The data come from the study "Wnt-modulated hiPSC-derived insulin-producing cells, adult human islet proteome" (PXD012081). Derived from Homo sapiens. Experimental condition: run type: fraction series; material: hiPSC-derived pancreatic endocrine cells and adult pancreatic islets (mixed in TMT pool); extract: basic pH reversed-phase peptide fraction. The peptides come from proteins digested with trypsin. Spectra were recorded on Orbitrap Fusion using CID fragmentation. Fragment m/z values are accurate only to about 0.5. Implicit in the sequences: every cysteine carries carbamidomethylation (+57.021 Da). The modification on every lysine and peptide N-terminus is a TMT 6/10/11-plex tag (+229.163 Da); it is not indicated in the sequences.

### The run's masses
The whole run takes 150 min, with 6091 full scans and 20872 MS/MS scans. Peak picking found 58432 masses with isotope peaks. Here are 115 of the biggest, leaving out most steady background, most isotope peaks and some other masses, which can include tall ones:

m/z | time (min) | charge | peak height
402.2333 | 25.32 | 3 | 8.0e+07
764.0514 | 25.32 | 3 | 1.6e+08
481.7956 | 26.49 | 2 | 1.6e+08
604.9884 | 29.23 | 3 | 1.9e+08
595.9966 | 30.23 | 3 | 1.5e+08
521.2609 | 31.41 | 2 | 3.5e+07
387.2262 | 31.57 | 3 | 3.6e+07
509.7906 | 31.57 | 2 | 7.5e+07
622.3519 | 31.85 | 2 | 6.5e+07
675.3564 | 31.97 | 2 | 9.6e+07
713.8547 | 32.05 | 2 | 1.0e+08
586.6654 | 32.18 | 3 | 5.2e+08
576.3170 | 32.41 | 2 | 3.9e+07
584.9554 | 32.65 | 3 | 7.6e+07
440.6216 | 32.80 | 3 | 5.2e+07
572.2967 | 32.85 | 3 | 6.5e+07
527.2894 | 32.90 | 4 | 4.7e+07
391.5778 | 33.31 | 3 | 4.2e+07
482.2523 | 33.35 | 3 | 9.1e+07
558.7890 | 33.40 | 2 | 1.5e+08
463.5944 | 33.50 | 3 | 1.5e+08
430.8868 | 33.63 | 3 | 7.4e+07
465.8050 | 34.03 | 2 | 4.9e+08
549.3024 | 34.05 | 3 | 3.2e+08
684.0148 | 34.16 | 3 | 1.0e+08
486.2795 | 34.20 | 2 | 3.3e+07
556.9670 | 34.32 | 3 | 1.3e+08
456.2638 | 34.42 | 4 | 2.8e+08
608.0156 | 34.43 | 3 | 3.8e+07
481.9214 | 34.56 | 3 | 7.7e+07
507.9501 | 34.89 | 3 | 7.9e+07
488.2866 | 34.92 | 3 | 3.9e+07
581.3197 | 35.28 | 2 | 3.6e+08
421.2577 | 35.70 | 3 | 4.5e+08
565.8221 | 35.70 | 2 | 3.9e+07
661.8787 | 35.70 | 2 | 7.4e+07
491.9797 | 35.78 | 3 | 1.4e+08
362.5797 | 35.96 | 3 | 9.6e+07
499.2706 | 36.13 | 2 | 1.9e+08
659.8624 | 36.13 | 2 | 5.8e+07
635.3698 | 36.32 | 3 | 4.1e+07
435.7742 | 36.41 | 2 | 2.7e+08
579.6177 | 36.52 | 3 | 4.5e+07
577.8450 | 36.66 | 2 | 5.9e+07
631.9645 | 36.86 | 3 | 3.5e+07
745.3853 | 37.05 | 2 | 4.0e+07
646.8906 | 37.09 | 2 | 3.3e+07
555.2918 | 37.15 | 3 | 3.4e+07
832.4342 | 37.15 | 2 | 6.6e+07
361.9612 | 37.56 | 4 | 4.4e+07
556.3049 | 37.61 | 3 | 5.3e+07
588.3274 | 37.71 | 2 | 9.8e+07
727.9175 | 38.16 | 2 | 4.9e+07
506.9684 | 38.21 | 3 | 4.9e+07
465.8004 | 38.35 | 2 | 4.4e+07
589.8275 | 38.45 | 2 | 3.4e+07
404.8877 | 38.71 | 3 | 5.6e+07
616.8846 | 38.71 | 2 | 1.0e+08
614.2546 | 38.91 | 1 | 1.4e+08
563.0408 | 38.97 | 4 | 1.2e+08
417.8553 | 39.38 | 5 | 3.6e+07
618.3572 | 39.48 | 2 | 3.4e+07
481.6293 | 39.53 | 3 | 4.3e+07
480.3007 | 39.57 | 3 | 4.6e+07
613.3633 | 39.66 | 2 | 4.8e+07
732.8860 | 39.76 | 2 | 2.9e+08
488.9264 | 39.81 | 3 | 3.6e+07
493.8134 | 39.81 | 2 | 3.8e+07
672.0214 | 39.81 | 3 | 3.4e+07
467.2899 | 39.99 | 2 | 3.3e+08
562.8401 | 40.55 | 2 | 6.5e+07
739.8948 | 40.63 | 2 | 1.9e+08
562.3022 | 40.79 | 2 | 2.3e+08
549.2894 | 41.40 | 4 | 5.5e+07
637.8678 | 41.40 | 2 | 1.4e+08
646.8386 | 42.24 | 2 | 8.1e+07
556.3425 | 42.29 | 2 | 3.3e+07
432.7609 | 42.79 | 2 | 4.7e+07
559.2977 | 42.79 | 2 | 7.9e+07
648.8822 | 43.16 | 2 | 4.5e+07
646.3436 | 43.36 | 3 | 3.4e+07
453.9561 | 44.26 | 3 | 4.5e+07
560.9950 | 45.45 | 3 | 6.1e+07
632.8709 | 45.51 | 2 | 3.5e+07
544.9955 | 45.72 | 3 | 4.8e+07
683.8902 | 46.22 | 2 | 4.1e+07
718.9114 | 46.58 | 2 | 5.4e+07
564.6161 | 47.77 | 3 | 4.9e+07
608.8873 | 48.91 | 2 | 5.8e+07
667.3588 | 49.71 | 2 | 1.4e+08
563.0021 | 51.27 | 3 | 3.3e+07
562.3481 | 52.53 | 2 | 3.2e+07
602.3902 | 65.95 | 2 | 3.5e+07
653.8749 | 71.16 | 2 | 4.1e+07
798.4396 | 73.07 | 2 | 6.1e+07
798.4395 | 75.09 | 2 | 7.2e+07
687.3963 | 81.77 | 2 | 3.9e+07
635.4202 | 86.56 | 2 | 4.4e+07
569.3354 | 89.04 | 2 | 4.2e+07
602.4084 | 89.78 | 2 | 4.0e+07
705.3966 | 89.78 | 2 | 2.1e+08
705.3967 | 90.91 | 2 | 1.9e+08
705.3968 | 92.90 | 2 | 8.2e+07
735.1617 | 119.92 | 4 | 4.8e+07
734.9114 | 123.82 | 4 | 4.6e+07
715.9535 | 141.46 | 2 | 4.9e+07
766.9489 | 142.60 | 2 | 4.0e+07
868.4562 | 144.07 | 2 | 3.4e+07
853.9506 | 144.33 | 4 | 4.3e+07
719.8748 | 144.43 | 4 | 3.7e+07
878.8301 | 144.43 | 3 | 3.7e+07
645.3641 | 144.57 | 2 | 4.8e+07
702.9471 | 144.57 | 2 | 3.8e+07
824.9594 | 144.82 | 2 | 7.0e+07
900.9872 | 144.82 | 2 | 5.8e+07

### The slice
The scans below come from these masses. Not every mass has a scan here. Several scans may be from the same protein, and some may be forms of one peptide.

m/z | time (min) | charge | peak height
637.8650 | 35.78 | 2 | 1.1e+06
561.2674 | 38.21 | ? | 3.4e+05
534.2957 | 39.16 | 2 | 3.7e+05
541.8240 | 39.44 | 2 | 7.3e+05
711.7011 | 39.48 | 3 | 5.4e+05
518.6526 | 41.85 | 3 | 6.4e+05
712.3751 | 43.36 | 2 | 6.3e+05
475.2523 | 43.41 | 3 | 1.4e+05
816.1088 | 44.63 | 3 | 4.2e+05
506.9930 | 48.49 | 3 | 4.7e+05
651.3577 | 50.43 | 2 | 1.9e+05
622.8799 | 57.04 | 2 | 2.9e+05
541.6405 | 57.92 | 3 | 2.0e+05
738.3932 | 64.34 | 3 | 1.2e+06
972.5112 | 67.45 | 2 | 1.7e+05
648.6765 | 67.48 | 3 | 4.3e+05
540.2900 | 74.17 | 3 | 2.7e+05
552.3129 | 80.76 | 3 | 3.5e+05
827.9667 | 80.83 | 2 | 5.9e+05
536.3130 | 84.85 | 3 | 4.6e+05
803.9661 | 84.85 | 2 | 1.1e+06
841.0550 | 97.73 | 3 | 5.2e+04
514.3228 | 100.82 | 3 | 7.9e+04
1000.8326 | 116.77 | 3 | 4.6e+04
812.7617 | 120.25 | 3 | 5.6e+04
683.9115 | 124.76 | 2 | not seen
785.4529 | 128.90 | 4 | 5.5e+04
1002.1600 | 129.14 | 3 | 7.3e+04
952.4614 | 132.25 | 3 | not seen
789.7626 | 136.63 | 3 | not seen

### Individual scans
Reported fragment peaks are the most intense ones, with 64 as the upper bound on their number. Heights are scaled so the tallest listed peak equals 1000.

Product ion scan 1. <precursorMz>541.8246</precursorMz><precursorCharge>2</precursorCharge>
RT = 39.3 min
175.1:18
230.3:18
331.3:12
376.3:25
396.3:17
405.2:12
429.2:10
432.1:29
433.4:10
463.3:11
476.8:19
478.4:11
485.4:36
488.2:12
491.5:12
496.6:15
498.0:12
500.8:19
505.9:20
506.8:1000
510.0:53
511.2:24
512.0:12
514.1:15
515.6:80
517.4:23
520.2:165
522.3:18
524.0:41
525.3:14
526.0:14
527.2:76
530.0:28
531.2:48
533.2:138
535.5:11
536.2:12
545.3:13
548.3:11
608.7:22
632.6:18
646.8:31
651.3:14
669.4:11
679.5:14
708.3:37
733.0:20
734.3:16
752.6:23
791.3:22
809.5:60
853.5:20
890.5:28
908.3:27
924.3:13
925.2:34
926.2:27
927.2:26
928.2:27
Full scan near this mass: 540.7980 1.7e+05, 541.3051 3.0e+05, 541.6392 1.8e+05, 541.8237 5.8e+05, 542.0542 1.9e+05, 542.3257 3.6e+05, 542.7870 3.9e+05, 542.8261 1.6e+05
Identified fragments:
m/z 432.1: b_2
m/z 517.4: a_3
m/z 520.2: y_4-H2O
m/z 527.2: b_3-H2O
m/z 708.3: b_4
m/z 791.3: b_5-H2O
m/z 809.5: b_5
m/z 890.5: b_6-H2O
m/z 908.3: b_6
Proposed peptide: TTLYTVR
Confidence: 99%

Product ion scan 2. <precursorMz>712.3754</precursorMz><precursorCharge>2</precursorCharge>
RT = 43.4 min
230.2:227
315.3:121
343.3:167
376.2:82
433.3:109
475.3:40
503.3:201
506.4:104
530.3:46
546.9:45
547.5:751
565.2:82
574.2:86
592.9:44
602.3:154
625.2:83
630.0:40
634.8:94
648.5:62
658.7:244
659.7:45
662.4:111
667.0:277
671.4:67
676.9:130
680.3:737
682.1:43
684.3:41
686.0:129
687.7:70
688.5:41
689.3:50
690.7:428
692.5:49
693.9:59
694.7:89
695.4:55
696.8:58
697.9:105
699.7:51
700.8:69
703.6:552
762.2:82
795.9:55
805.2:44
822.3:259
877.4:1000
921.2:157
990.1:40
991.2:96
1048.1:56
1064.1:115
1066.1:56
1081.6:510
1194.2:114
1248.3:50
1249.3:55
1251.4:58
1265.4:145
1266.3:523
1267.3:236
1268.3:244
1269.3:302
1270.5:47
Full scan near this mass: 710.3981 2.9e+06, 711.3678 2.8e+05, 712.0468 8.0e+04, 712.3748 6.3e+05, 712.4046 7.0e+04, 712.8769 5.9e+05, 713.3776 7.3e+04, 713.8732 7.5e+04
Identified fragments:
m/z 315.3: a_1
m/z 343.3: b_1
m/z 376.2: y_1
m/z 433.3: y_2
m/z 475.3: a_2
m/z 503.3: b_2
m/z 530.3: y_3-NH3
m/z 547.5: y_3
m/z 574.2: a_3
m/z 602.3: b_3
m/z 662.4: y_4
m/z 703.6: parent-H2O^2
m/z 822.3: y_5
m/z 877.4: b_5
m/z 1081.6: y_7
Proposed peptide: ICVCDNGK
Confidence: 99%

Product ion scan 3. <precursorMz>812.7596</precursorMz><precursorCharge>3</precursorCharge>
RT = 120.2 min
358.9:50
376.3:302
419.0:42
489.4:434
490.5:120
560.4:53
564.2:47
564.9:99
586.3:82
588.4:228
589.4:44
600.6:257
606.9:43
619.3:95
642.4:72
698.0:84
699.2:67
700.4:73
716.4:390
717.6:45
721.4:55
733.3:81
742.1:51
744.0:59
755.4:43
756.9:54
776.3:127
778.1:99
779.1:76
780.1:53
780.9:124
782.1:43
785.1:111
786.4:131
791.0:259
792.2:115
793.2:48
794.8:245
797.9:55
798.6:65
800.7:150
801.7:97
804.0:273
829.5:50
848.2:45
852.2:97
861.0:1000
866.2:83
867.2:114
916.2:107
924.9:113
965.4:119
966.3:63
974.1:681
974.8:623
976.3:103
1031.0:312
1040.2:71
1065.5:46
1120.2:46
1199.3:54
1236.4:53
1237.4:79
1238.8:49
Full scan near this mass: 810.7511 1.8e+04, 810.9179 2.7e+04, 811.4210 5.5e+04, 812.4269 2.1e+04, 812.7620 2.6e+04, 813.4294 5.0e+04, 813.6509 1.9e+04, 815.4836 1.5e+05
Identified fragments:
m/z 376.3: y_1
m/z 489.4: y_2
m/z 490.5: y_2 13C
m/z 586.3: b_4
m/z 588.4: y_3
m/z 589.4: y_3 13C
m/z 716.4: y_4
m/z 717.6: y_4 13C
m/z 733.3: b_5
m/z 794.8: y_12^2
m/z 829.5: y_5
m/z 848.2: b_6
m/z 861.0: b_14^2
m/z 916.2: b_15-H2O^2
m/z 924.9: b_15^2
m/z 965.4: b_16-H2O^2
m/z 974.1: b_16^2
m/z 976.3: b_7
m/z 1031.0: b_17^2
Proposed peptide: VAGEFDQGSDEENIQVLK
Confidence: 99%

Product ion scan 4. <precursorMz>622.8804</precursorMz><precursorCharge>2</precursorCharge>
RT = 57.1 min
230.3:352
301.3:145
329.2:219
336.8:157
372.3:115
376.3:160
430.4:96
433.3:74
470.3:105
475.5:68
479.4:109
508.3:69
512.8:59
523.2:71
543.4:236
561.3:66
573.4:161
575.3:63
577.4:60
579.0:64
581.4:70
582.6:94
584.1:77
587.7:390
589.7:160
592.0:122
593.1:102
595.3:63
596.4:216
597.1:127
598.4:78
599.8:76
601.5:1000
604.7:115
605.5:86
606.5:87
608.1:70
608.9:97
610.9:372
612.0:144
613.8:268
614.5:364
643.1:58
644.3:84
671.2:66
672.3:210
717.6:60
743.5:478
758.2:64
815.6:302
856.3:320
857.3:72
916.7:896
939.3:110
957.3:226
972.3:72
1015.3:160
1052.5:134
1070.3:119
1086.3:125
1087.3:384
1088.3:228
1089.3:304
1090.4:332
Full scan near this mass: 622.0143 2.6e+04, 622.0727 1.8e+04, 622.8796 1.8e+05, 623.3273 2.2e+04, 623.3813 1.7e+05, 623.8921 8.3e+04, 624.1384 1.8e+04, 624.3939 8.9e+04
Identified fragments:
m/z 301.3: a_1
m/z 329.2: b_1
m/z 372.3: y_3-NH3
m/z 430.4: b_2
m/z 573.4: y_5 or a_4
m/z 601.5: b_4
m/z 613.8: parent-H2O^2
m/z 644.3: y_6
m/z 672.3: b_5
m/z 743.5: b_6
m/z 815.6: y_8
m/z 856.3: b_7
m/z 857.3: b_7 13C
m/z 916.7: y_9
Proposed peptide: VTGNAALTLR
Confidence: 99%

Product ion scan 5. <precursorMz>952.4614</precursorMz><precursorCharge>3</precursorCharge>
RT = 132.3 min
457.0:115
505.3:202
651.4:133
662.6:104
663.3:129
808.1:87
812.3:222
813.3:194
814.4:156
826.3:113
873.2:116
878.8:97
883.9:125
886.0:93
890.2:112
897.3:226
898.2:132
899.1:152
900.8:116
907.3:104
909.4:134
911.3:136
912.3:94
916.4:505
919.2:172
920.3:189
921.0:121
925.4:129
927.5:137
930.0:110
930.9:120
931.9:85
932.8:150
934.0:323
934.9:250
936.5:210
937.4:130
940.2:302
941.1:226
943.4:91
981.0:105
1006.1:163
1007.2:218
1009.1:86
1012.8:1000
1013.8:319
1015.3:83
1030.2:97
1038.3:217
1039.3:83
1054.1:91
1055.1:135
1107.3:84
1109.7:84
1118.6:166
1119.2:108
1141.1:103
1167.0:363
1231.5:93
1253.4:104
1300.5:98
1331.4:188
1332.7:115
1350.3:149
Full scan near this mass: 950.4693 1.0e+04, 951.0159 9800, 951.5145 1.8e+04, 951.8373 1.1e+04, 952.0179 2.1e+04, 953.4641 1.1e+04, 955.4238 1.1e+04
Identified fragments: -
Proposed peptide: no peptide assigned

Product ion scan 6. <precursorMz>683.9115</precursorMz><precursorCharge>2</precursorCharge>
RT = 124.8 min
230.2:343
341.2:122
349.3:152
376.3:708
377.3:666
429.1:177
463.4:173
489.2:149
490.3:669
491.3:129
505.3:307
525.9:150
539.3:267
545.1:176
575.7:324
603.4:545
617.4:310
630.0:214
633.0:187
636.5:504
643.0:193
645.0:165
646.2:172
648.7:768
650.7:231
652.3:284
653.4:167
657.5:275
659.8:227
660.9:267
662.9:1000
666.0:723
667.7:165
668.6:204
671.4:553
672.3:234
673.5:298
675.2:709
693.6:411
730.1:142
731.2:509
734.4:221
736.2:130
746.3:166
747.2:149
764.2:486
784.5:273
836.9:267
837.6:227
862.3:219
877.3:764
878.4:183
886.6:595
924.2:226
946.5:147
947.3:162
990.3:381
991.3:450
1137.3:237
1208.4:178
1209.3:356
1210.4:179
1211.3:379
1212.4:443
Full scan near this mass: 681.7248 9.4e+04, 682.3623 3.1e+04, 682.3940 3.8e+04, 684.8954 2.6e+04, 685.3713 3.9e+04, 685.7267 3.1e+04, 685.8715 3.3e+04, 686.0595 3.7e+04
Identified fragments:
m/z 349.3: a_1
m/z 376.3: y_1
m/z 490.3: b_2
m/z 491.3: b_2 13C
m/z 505.3: y_2
m/z 603.4: b_3
m/z 636.5: y_3
m/z 675.2: parent-H2O^2
m/z 764.2: y_4
m/z 862.3: b_5
m/z 877.3: y_5
m/z 878.4: y_5 13C
m/z 990.3: y_6
Proposed peptide: FIIQMEK
Confidence: 99%

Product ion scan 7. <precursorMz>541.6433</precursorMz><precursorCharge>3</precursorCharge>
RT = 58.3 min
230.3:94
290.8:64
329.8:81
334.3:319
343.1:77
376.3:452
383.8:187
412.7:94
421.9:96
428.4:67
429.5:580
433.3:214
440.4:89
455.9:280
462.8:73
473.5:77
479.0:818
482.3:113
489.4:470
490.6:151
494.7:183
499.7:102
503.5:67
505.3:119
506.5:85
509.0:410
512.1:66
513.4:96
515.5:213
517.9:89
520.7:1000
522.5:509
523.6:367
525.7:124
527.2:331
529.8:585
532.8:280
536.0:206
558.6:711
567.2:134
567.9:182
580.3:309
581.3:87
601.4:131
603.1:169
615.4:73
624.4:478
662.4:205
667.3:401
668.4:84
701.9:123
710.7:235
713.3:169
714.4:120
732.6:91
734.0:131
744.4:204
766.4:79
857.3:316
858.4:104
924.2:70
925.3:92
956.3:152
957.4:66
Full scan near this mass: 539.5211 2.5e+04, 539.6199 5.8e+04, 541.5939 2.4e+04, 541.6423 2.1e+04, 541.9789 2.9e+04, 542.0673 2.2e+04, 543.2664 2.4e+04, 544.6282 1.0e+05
Identified fragments:
m/z 290.8: y_3^2
m/z 334.3: y_4^2
m/z 376.3: y_1
m/z 383.8: y_5^2
m/z 429.5: b_6^2
m/z 440.4: y_6^2
m/z 479.0: b_7^2
m/z 505.3: y_2-H2O
m/z 513.4: b_8-H2O^2 or b_3-NH3
m/z 522.5: b_8^2
m/z 536.0: parent-H2O^3
m/z 580.3: y_3
m/z 581.3: y_3 13C
m/z 615.4: b_10-H2O^2
m/z 624.4: b_10^2
m/z 667.3: y_4
m/z 668.4: y_4 13C
m/z 744.4: b_5
m/z 766.4: y_5
Proposed peptide: QGDTILVSGM[Oxidation]K
Confidence: 99%

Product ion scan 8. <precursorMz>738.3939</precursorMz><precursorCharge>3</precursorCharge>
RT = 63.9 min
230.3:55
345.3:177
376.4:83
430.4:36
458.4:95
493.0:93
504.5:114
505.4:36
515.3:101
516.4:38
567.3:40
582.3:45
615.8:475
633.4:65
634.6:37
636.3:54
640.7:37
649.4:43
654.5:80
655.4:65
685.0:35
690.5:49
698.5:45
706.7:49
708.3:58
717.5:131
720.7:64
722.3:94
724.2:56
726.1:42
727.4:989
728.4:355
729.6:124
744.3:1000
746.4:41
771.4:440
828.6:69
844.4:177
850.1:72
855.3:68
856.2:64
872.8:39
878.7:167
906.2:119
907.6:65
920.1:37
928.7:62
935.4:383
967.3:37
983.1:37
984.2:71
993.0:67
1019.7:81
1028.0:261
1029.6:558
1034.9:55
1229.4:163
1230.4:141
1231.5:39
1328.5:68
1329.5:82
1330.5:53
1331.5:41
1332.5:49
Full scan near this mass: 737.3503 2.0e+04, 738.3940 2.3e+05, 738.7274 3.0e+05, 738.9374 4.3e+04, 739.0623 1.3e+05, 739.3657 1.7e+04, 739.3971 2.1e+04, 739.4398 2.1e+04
Identified fragments:
m/z 345.3: b_1
m/z 376.4: y_1
m/z 430.4: a_2
m/z 458.4: b_2
m/z 493.0: b_7^2
m/z 504.5: y_2
m/z 505.4: y_2 13C
m/z 515.3: b_3
m/z 516.4: b_3 13C
m/z 615.8: y_8^2
m/z 633.4: y_3
m/z 654.5: b_10^2
m/z 727.4: b_5
m/z 728.4: b_5 13C
m/z 744.3: y_10^2
m/z 746.4: y_4
m/z 828.6: b_6
m/z 850.1: y_12^2
m/z 878.7: y_13^2
m/z 935.4: y_14^2
Proposed peptide: DLGPDTRPPECIEQK
Confidence: 99%

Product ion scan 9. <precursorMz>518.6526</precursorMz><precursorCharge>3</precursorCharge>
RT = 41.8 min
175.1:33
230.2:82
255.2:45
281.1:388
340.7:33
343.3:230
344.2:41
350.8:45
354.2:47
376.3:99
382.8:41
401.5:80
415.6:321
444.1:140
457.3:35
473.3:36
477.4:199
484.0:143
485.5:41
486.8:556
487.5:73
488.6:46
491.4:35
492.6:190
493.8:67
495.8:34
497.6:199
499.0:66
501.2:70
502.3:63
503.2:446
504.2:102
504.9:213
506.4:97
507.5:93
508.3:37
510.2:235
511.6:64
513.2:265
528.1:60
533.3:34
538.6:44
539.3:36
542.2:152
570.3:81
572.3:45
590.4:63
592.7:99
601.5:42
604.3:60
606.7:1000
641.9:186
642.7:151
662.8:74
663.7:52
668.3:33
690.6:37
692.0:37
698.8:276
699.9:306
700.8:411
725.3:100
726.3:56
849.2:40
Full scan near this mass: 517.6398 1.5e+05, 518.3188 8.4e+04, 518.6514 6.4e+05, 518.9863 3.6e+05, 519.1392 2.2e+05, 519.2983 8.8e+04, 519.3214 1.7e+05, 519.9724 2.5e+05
Identified fragments:
m/z 175.1: y_1
m/z 343.3: y_3 or b_1
m/z 415.6: b_3^2
m/z 444.1: b_4^2
m/z 492.6: b_5^2
m/z 542.2: b_6^2
m/z 606.7: b_7^2 or y_9^2
m/z 641.9: b_8^2
m/z 668.3: y_6
m/z 690.6: b_9^2
m/z 725.3: y_7
m/z 726.3: y_7 13C
Proposed peptide: IKEGPVEAPR
Confidence: 99%

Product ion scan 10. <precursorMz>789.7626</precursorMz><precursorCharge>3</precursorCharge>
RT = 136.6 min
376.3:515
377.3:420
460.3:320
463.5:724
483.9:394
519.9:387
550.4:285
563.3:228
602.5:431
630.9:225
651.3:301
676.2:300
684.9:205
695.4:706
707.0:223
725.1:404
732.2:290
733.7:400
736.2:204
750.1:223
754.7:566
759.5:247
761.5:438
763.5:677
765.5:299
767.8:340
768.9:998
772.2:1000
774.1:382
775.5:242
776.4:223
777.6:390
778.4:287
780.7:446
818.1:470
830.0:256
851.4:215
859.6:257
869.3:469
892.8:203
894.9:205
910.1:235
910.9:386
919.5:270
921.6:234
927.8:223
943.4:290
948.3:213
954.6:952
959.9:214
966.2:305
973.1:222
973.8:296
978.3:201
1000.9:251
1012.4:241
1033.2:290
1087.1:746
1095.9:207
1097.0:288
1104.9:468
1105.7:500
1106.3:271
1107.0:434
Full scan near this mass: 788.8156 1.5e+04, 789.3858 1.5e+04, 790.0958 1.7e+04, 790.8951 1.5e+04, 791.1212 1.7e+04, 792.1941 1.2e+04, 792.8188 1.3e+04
Identified fragments:
m/z 460.3: b_2
m/z 602.5: b_6^2
m/z 630.9: b_7^2 or y_14-H2O^3
m/z 695.4: b_8^2
m/z 761.5: y_11^2
m/z 768.9: b_9^2
m/z 818.1: y_12^2
m/z 869.3: b_11^2
m/z 919.5: b_12^2
m/z 954.6: y_14^2
m/z 1012.4: y_15^2
m/z 1033.2: b_14^2
m/z 1097.0: b_15^2
Proposed peptide: DDSWLKGEFVTTVQQR
Confidence: 99%

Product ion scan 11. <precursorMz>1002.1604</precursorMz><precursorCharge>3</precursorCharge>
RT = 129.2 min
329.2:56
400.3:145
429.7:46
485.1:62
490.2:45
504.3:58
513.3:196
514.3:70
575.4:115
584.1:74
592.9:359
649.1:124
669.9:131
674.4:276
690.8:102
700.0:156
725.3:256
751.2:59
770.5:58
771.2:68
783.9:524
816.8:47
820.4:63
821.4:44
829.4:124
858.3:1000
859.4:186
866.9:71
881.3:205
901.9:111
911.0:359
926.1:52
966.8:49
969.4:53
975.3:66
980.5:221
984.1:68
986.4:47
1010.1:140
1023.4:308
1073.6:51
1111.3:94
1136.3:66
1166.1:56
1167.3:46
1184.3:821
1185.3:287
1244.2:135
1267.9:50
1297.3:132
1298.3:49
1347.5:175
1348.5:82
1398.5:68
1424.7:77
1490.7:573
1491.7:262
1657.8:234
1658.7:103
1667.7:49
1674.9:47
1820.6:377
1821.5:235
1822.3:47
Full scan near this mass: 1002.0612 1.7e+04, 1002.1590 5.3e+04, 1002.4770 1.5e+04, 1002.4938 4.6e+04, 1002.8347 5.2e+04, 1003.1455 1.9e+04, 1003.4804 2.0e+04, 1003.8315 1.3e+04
Identified fragments:
m/z 329.2: b_1
m/z 429.7: y_6^2
m/z 504.3: y_2
m/z 575.4: y_3
m/z 592.9: y_9^2
m/z 649.1: b_9^2
m/z 674.4: y_4 or y_10^2
m/z 700.0: b_10^2
m/z 820.4: b_12-H2O^2
m/z 829.4: b_12^2
m/z 858.3: y_6
m/z 859.4: y_6 13C
m/z 881.3: b_5
m/z 901.9: b_13-H2O^2
m/z 911.0: b_13^2
m/z 969.4: y_7-NH3
m/z 986.4: y_7
m/z 1010.1: b_6 or b_15^2
m/z 1111.3: b_7
m/z 1166.1: b_18^2
m/z 1184.3: y_9
m/z 1185.3: y_9 13C
m/z 1297.3: b_9
m/z 1298.3: b_9 13C
m/z 1347.5: y_10
m/z 1348.5: y_10 13C
m/z 1398.5: b_10
m/z 1657.8: b_12
m/z 1658.7: b_12 13C
m/z 1820.6: b_13
m/z 1821.5: b_13 13C
Proposed peptide: VFCNMETGETCVYPTQPSVAQK
Confidence: 99%

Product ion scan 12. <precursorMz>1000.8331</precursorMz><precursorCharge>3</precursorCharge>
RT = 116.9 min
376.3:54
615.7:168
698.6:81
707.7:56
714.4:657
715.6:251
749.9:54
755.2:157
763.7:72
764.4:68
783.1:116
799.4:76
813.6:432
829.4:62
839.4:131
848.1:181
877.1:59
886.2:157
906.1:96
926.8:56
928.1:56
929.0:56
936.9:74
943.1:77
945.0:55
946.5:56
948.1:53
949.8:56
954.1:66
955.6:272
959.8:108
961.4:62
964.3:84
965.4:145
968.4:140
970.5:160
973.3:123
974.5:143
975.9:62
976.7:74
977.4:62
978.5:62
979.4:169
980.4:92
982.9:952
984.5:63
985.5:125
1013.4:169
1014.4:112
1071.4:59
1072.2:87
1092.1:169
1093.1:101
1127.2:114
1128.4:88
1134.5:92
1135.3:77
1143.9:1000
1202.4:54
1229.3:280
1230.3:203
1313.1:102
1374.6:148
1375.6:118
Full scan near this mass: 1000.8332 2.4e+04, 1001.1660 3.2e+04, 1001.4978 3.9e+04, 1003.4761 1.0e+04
Identified fragments:
m/z 714.4: y_4
m/z 763.7: b_12^2
m/z 813.6: b_13^2
m/z 829.4: y_5
m/z 886.2: y_14^2
m/z 906.1: b_6
m/z 936.9: b_15^2
m/z 1013.4: y_7
m/z 1014.4: y_7 13C
m/z 1092.1: b_8
m/z 1093.1: b_8 13C
m/z 1134.5: b_19-H2O^2
m/z 1143.9: b_19^2
m/z 1229.3: b_9
m/z 1230.3: b_9 13C
m/z 1374.6: y_10
m/z 1375.6: y_10 13C
Proposed peptide: MCLSANGEHPSLVSCNPSDPLQK isolated at M+1
Confidence: 80%
Runners-up: MCLSAN[Deamidated]GEHPSLVSCNPSDPLQK (confidence 15%)

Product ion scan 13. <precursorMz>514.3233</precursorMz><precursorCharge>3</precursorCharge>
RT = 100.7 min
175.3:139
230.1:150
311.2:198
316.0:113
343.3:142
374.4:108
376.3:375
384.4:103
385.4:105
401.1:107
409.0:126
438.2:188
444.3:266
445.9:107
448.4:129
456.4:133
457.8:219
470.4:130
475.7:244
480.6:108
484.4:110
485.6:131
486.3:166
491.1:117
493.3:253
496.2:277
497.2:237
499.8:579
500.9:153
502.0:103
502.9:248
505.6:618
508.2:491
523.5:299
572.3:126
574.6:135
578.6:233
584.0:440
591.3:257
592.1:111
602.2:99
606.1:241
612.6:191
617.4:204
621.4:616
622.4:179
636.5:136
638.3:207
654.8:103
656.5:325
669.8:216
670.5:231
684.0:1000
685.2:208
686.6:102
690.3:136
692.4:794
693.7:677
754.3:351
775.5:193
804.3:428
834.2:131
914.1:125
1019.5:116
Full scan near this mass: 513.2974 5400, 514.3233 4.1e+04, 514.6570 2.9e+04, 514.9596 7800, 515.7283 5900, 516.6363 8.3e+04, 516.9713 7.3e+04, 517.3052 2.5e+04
Identified fragments:
m/z 175.3: y_1
m/z 385.4: y_3
m/z 444.3: b_2
m/z 475.7: y_9^2
m/z 591.3: b_3
m/z 606.1: y_11^2
m/z 638.3: y_5
m/z 684.0: b_11^2
m/z 690.3: b_4
m/z 804.3: b_6
Proposed peptide: TIFVGGVPRPLR
Confidence: 99%

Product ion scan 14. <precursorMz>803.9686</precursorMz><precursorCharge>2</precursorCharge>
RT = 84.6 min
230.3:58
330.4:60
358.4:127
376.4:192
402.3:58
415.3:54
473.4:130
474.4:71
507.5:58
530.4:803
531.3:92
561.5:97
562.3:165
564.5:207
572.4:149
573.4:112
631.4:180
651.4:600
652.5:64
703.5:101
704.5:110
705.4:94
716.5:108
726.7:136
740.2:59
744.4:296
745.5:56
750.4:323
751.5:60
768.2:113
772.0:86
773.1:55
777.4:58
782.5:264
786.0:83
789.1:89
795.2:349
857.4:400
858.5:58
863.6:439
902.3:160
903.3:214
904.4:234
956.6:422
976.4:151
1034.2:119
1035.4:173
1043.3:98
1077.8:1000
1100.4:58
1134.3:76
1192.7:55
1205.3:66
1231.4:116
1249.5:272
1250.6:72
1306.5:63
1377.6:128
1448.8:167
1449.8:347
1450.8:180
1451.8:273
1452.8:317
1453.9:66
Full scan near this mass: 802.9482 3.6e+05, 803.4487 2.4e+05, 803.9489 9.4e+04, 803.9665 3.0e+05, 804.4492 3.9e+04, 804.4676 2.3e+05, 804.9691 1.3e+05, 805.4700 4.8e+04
Compared with scan 7, the neutral mass is about 15.99 Da lighter. Recurring here: that scan's b_5 and y_1. Shifted by that mass: scan 7's y_3 to 564.5, y_4 to 651.4, y_5 to 750.4.
Identified fragments:
m/z 330.4: a_1
m/z 358.4: b_1
m/z 376.4: y_1
m/z 415.3: b_2
m/z 507.5: y_2
m/z 530.4: b_3
m/z 531.3: b_3 13C
m/z 564.5: y_3
m/z 631.4: b_4
m/z 651.4: y_4
m/z 652.5: y_4 13C
m/z 716.5: a_5
m/z 744.4: b_5
m/z 745.5: b_5 13C
m/z 750.4: y_5
m/z 751.5: y_5 13C
m/z 795.2: parent-H2O^2
m/z 857.4: b_6
m/z 858.5: b_6 13C
m/z 863.6: y_6
m/z 956.6: b_7
m/z 976.4: y_7
m/z 1077.8: y_8
m/z 1192.7: y_9
m/z 1249.5: y_10
m/z 1250.6: y_10 13C
Proposed peptide: QGDTILVSGMK
Confidence: 99%

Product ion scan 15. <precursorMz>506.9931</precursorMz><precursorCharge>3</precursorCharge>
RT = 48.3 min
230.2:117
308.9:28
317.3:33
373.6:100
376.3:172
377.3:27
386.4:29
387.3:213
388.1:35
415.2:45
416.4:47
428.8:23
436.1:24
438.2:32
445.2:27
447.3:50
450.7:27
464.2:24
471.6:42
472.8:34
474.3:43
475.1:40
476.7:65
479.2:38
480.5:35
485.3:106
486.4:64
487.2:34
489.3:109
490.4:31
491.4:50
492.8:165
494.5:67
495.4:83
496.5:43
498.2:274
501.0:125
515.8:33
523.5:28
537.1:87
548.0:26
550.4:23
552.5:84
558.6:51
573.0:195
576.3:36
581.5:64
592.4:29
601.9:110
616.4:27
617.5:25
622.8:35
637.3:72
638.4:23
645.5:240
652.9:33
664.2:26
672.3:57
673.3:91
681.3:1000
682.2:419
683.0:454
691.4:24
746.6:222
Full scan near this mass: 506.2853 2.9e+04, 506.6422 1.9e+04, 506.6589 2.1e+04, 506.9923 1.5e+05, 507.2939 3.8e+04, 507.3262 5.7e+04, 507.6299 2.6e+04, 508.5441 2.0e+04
Identified fragments:
m/z 317.3: b_1
m/z 373.6: y_4^2
m/z 376.3: y_1
m/z 377.3: y_1 13C
m/z 387.3: b_3^2
m/z 416.4: b_2
m/z 489.3: y_2
m/z 490.4: y_2 13C
m/z 501.0: parent-H2O^3
m/z 552.5: y_5^2
m/z 601.9: y_6^2
m/z 746.6: y_4
Proposed peptide: SVKPCLK
Confidence: 99%

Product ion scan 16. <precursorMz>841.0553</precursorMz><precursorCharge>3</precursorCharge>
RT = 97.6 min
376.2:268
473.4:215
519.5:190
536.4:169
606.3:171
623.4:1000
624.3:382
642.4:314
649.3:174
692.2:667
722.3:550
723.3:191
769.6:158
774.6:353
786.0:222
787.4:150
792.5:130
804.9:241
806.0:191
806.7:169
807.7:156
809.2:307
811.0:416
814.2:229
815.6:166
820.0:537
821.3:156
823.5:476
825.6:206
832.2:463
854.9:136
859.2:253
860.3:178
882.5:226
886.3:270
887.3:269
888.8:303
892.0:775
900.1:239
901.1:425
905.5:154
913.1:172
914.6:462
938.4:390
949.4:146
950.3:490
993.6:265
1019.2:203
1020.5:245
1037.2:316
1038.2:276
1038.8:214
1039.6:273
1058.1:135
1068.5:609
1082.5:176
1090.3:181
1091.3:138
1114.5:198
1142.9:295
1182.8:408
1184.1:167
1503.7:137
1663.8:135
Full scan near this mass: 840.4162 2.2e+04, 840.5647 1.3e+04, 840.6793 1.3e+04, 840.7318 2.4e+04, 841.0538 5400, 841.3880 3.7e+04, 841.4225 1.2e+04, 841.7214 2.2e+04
Identified fragments:
m/z 376.2: y_1
m/z 536.4: y_2
m/z 606.3: y_3-NH3
m/z 623.4: y_3
m/z 624.3: y_3 13C
m/z 649.3: b_4
m/z 722.3: y_4
m/z 723.3: y_4 13C
m/z 792.5: y_11^2
m/z 809.2: b_5
m/z 832.2: b_12^2
m/z 859.2: y_5
m/z 860.3: y_5 13C
m/z 938.4: b_6
m/z 950.3: b_14^2
m/z 993.6: b_15^2
m/z 1019.2: y_6 or b_7-H2O
m/z 1020.5: b_7-NH3
m/z 1037.2: b_7
m/z 1082.5: y_16^2
m/z 1090.3: y_7
m/z 1091.3: y_7 13C
Proposed peptide: QGYACEVCSFACHVSCK
Confidence: 99%

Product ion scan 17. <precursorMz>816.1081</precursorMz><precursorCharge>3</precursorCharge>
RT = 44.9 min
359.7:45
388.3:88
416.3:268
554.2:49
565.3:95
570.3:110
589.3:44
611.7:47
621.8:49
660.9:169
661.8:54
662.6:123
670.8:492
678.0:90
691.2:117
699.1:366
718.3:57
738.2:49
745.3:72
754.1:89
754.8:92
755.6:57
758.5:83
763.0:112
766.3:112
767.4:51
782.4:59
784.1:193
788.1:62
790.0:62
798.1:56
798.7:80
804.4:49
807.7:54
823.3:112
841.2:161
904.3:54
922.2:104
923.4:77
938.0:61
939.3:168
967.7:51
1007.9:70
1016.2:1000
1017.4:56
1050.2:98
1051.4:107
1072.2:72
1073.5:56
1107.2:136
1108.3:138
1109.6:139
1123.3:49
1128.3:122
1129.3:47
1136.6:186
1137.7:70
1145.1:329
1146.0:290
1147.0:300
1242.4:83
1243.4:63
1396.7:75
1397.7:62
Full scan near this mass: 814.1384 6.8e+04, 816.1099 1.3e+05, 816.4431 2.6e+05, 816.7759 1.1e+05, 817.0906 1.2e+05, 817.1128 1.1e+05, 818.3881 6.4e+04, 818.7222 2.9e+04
Identified fragments:
m/z 359.7: y_4^2
m/z 388.3: a_2
m/z 416.3: b_2
m/z 554.2: b_10^2
m/z 565.3: y_9^2
m/z 570.3: b_4
m/z 589.3: y_3
m/z 621.8: y_10^2
m/z 670.8: y_11^2
m/z 678.0: y_19^3
m/z 699.1: y_12^2
m/z 718.3: y_4
m/z 763.0: y_13^2 or b_15-H2O^2
m/z 766.3: b_6
m/z 767.4: b_6 13C
m/z 823.3: b_7
m/z 841.2: y_15^2
m/z 922.2: b_8
m/z 923.4: b_8 13C
m/z 939.3: y_17^2
m/z 967.7: y_18^2
m/z 1016.2: y_19^2
m/z 1050.2: b_9
m/z 1107.2: b_10
m/z 1136.6: b_20^2
m/z 1242.4: y_10
m/z 1243.4: y_10 13C
m/z 1396.7: y_12
m/z 1397.7: y_12 13C
Proposed peptide: GEPGPVGVQGPP[Oxidation]GPAGEEGKR
Confidence: 85%

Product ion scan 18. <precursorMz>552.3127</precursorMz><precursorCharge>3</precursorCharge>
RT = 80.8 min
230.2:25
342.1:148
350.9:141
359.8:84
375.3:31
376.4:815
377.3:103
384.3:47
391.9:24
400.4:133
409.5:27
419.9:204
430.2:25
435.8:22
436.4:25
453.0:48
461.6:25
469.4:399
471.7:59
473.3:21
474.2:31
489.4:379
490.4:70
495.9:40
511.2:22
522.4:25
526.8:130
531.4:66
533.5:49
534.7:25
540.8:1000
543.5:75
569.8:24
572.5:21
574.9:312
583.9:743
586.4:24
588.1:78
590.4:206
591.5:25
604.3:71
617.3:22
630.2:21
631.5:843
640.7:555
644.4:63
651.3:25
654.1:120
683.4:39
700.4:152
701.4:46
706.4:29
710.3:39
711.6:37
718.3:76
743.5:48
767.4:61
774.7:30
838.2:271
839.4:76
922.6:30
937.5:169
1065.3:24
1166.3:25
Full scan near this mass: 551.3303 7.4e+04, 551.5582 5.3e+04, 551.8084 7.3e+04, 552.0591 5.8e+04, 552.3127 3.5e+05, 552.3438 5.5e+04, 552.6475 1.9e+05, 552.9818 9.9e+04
Identified fragments:
m/z 359.8: y_4^2
m/z 376.4: y_1
m/z 377.3: y_1 13C
m/z 400.4: y_5-H2O^2
m/z 409.5: y_5^2
m/z 419.9: b_5^2
m/z 469.4: b_6^2
m/z 473.3: b_2
m/z 489.4: y_2
m/z 490.4: y_2 13C
m/z 526.8: y_7^2
m/z 533.5: b_7^2
m/z 572.5: y_3-H2O
m/z 574.9: b_8-H2O^2
m/z 583.9: b_8^2
m/z 586.4: b_3-H2O
m/z 590.4: y_3
m/z 591.5: y_3 13C
m/z 604.3: b_3
m/z 631.5: b_9-H2O^2
m/z 640.7: b_9^2
m/z 700.4: y_4-H2O
m/z 767.4: b_4
m/z 937.5: b_6
Proposed peptide: ENMYAVQTLK
Confidence: 99%

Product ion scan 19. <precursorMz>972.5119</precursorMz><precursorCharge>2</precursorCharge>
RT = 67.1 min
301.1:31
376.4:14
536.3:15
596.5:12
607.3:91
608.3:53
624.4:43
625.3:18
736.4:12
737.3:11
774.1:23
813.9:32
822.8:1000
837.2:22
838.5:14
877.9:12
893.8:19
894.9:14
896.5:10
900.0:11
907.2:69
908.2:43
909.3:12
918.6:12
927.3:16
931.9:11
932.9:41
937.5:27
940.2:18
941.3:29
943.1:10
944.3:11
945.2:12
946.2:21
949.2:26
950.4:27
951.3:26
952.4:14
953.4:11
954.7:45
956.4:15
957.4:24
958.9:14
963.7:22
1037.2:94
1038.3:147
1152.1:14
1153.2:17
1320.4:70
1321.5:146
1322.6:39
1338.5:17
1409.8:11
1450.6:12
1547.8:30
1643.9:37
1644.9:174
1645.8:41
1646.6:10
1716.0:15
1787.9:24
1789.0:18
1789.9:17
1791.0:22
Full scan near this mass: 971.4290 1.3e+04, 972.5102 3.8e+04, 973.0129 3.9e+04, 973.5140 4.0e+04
Identified fragments:
m/z 301.1: b_1
m/z 607.3: y_3
m/z 624.4: b_4
m/z 625.3: b_4 13C
m/z 822.8: y_13^2
m/z 837.2: y_5
m/z 907.2: b_7
m/z 908.2: b_7 13C
m/z 950.4: y_6
m/z 1037.2: y_7
m/z 1320.4: y_10
m/z 1643.9: y_13
Proposed peptide: APPEPADSLTEACK
Confidence: 99%

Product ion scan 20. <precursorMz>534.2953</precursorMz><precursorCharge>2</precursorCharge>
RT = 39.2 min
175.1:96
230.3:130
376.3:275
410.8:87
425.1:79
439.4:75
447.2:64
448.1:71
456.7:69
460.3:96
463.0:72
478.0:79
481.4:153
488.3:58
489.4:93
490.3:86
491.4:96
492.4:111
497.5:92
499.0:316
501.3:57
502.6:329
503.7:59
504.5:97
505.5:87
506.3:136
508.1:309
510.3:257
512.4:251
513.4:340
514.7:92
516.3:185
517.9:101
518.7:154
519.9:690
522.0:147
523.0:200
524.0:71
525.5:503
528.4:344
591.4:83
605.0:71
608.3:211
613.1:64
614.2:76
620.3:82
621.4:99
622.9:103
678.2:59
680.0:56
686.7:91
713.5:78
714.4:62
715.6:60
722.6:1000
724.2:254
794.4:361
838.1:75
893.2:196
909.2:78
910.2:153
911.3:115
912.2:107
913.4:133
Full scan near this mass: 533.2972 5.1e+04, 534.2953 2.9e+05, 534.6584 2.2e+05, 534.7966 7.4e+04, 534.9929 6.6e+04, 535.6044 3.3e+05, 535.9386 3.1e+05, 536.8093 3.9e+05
Identified fragments:
m/z 175.1: y_1
m/z 460.3: y_3
m/z 525.5: parent-H2O^2
m/z 608.3: b_4
m/z 724.2: y_5
m/z 794.4: b_5
m/z 893.2: b_6
Proposed peptide: GGTYWVR
Confidence: 90%

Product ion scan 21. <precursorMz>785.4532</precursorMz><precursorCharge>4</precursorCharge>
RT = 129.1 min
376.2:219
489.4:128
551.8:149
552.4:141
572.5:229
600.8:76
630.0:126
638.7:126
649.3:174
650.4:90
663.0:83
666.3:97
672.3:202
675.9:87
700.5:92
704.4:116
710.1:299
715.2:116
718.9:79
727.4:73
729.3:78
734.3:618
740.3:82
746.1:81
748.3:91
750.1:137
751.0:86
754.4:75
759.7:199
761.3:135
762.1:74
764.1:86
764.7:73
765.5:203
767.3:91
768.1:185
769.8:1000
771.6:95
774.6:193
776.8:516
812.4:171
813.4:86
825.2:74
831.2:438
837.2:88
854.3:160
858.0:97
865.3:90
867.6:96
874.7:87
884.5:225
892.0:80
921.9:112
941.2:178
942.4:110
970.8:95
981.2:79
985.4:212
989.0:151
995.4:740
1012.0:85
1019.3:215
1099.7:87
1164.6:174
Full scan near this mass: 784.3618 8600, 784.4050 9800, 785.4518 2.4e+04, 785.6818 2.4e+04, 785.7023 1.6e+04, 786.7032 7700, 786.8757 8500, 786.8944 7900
Identified fragments:
m/z 376.2: y_1
m/z 489.4: y_2
m/z 551.8: b_6^2
m/z 630.0: b_8^2 or b_4
m/z 649.3: y_3
m/z 650.4: y_3 13C
m/z 776.8: b_16^3
m/z 812.4: y_4
m/z 813.4: y_4 13C
m/z 831.2: b_17^3 or y_16-H2O^3
m/z 858.0: b_10^2
m/z 995.4: y_6-NH3
m/z 1019.3: y_14^2
m/z 1099.7: b_15^2
Proposed peptide: AEAEKDGVKVPTTLAEYCIK
Confidence: 99%

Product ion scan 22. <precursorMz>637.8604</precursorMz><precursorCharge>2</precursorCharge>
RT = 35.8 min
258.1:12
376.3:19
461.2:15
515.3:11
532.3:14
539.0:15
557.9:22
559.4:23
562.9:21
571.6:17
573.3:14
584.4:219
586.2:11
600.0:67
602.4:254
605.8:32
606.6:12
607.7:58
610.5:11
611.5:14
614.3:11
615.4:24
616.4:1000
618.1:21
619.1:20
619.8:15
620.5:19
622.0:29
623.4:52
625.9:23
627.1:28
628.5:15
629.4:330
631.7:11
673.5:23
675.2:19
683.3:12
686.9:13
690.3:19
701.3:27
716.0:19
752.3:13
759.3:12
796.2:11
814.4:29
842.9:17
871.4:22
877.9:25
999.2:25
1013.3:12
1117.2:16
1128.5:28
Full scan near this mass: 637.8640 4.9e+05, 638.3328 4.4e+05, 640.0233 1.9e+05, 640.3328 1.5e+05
Identified fragments: -
Proposed peptide: unassigned

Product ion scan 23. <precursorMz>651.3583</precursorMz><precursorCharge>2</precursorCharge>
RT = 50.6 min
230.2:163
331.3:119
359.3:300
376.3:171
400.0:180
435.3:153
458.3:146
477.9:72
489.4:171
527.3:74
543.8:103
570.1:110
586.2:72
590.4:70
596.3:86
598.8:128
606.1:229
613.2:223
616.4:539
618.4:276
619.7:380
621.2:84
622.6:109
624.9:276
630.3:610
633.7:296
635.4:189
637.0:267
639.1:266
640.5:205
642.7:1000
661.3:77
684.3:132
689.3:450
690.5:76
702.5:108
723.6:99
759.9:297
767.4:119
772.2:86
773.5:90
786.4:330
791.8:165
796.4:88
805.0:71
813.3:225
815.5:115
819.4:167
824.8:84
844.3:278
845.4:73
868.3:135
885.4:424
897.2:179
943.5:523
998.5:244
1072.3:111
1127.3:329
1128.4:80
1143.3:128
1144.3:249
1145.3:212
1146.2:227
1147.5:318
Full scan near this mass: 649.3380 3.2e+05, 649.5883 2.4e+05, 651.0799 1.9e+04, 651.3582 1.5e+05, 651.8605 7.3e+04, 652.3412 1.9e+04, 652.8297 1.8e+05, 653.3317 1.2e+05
Identified fragments:
m/z 331.3: a_1
m/z 359.3: b_1
m/z 458.3: b_2
m/z 590.4: a_3
m/z 596.3: y_5-NH3
m/z 613.2: y_5
m/z 618.4: b_3
m/z 661.3: a_4
m/z 684.3: y_6
m/z 689.3: b_4
m/z 690.5: b_4 13C
m/z 786.4: b_5
m/z 844.3: y_7
m/z 845.4: y_7 13C
m/z 885.4: b_6
m/z 943.5: y_8
m/z 998.5: b_7
Proposed peptide: EVCAPVIER
Confidence: 99%

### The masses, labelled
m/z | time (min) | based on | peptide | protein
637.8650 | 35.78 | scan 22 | unassigned | -
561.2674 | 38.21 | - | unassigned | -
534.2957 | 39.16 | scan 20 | GGTYWVR | HERC2
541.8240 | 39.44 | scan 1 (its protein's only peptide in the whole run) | TTLYTVR | ROBO2 (rests on one peptide)
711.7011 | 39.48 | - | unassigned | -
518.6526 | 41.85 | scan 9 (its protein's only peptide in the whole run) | IKEGPVEAPR | INSM1 (rests on one peptide)
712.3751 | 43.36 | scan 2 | ICVCDNGK | COL1A1
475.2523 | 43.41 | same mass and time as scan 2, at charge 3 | ICVCDNGK | COL1A1
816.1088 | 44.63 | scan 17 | GEPGPVGVQGPP[Oxidation]GPAGEEGKR | COL1A1
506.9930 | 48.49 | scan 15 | SVKPCLK | MAU2
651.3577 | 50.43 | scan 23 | EVCAPVIER | HERC2 (or a close relative)
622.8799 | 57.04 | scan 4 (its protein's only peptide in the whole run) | VTGNAALTLR | ADAMTS15 (rests on one peptide)
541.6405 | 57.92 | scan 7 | QGDTILVSGM[Oxidation]K | NUP210
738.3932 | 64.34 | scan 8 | DLGPDTRPPECIEQK | GALNT3
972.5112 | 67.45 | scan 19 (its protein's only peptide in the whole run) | APPEPADSLTEACK | HIP1 (rests on one peptide)
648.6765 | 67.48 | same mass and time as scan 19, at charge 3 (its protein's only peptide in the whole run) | APPEPADSLTEACK | HIP1 (rests on one peptide)
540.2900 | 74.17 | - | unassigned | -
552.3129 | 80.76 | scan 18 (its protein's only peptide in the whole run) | ENMYAVQTLK | EPN1 (rests on one peptide)
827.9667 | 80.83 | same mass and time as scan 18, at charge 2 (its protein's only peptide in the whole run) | ENMYAVQTLK | EPN1 (rests on one peptide)
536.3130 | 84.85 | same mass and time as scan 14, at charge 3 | QGDTILVSGMK | NUP210
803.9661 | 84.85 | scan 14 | QGDTILVSGMK | NUP210
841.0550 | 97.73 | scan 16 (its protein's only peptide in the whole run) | QGYACEVCSFACHVSCK | CDC42BPB (rests on one peptide)
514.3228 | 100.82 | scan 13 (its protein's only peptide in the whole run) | TIFVGGVPRPLR | CPEB2 (or a close relative) (rests on one peptide)
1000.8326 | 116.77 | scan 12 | MCLSANGEHPSLVSCNPSDPLQK isolated at M+1 (uncertain) | GALNT3
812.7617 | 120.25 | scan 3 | VAGEFDQGSDEENIQVLK | CTRB2 (or a close relative)
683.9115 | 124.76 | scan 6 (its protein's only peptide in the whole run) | FIIQMEK | KIF16B (rests on one peptide)
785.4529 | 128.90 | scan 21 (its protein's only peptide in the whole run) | AEAEKDGVKVPTTLAEYCIK | UBE2R2 (rests on one peptide)
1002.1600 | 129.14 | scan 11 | VFCNMETGETCVYPTQPSVAQK | COL1A1
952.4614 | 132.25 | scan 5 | unassigned | -
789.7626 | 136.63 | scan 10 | DDSWLKGEFVTTVQQR | MDH1

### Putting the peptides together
- Scans 2, 11 and 17: 3 peptides of Collagen alpha-1(I) chain (COL1A1, P02452). These scans cover residues 60-67, 449-469 and 1289-1310 of its 1464 residues.
- Scans 8 and 12: 2 peptides of Polypeptide N-acetylgalactosaminyltransferase 3 (GALNT3, Q14435). These scans cover residues 163-177 and 604-626 of its 633 residues.
- Scans 20 and 23: 2 peptides of E3 ubiquitin-protein ligase HERC2 (HERC2, O95714). These scans cover residues 1504-1512 and 2615-2621 of its 4834 residues. 1 of the peptides could also come from a close relative.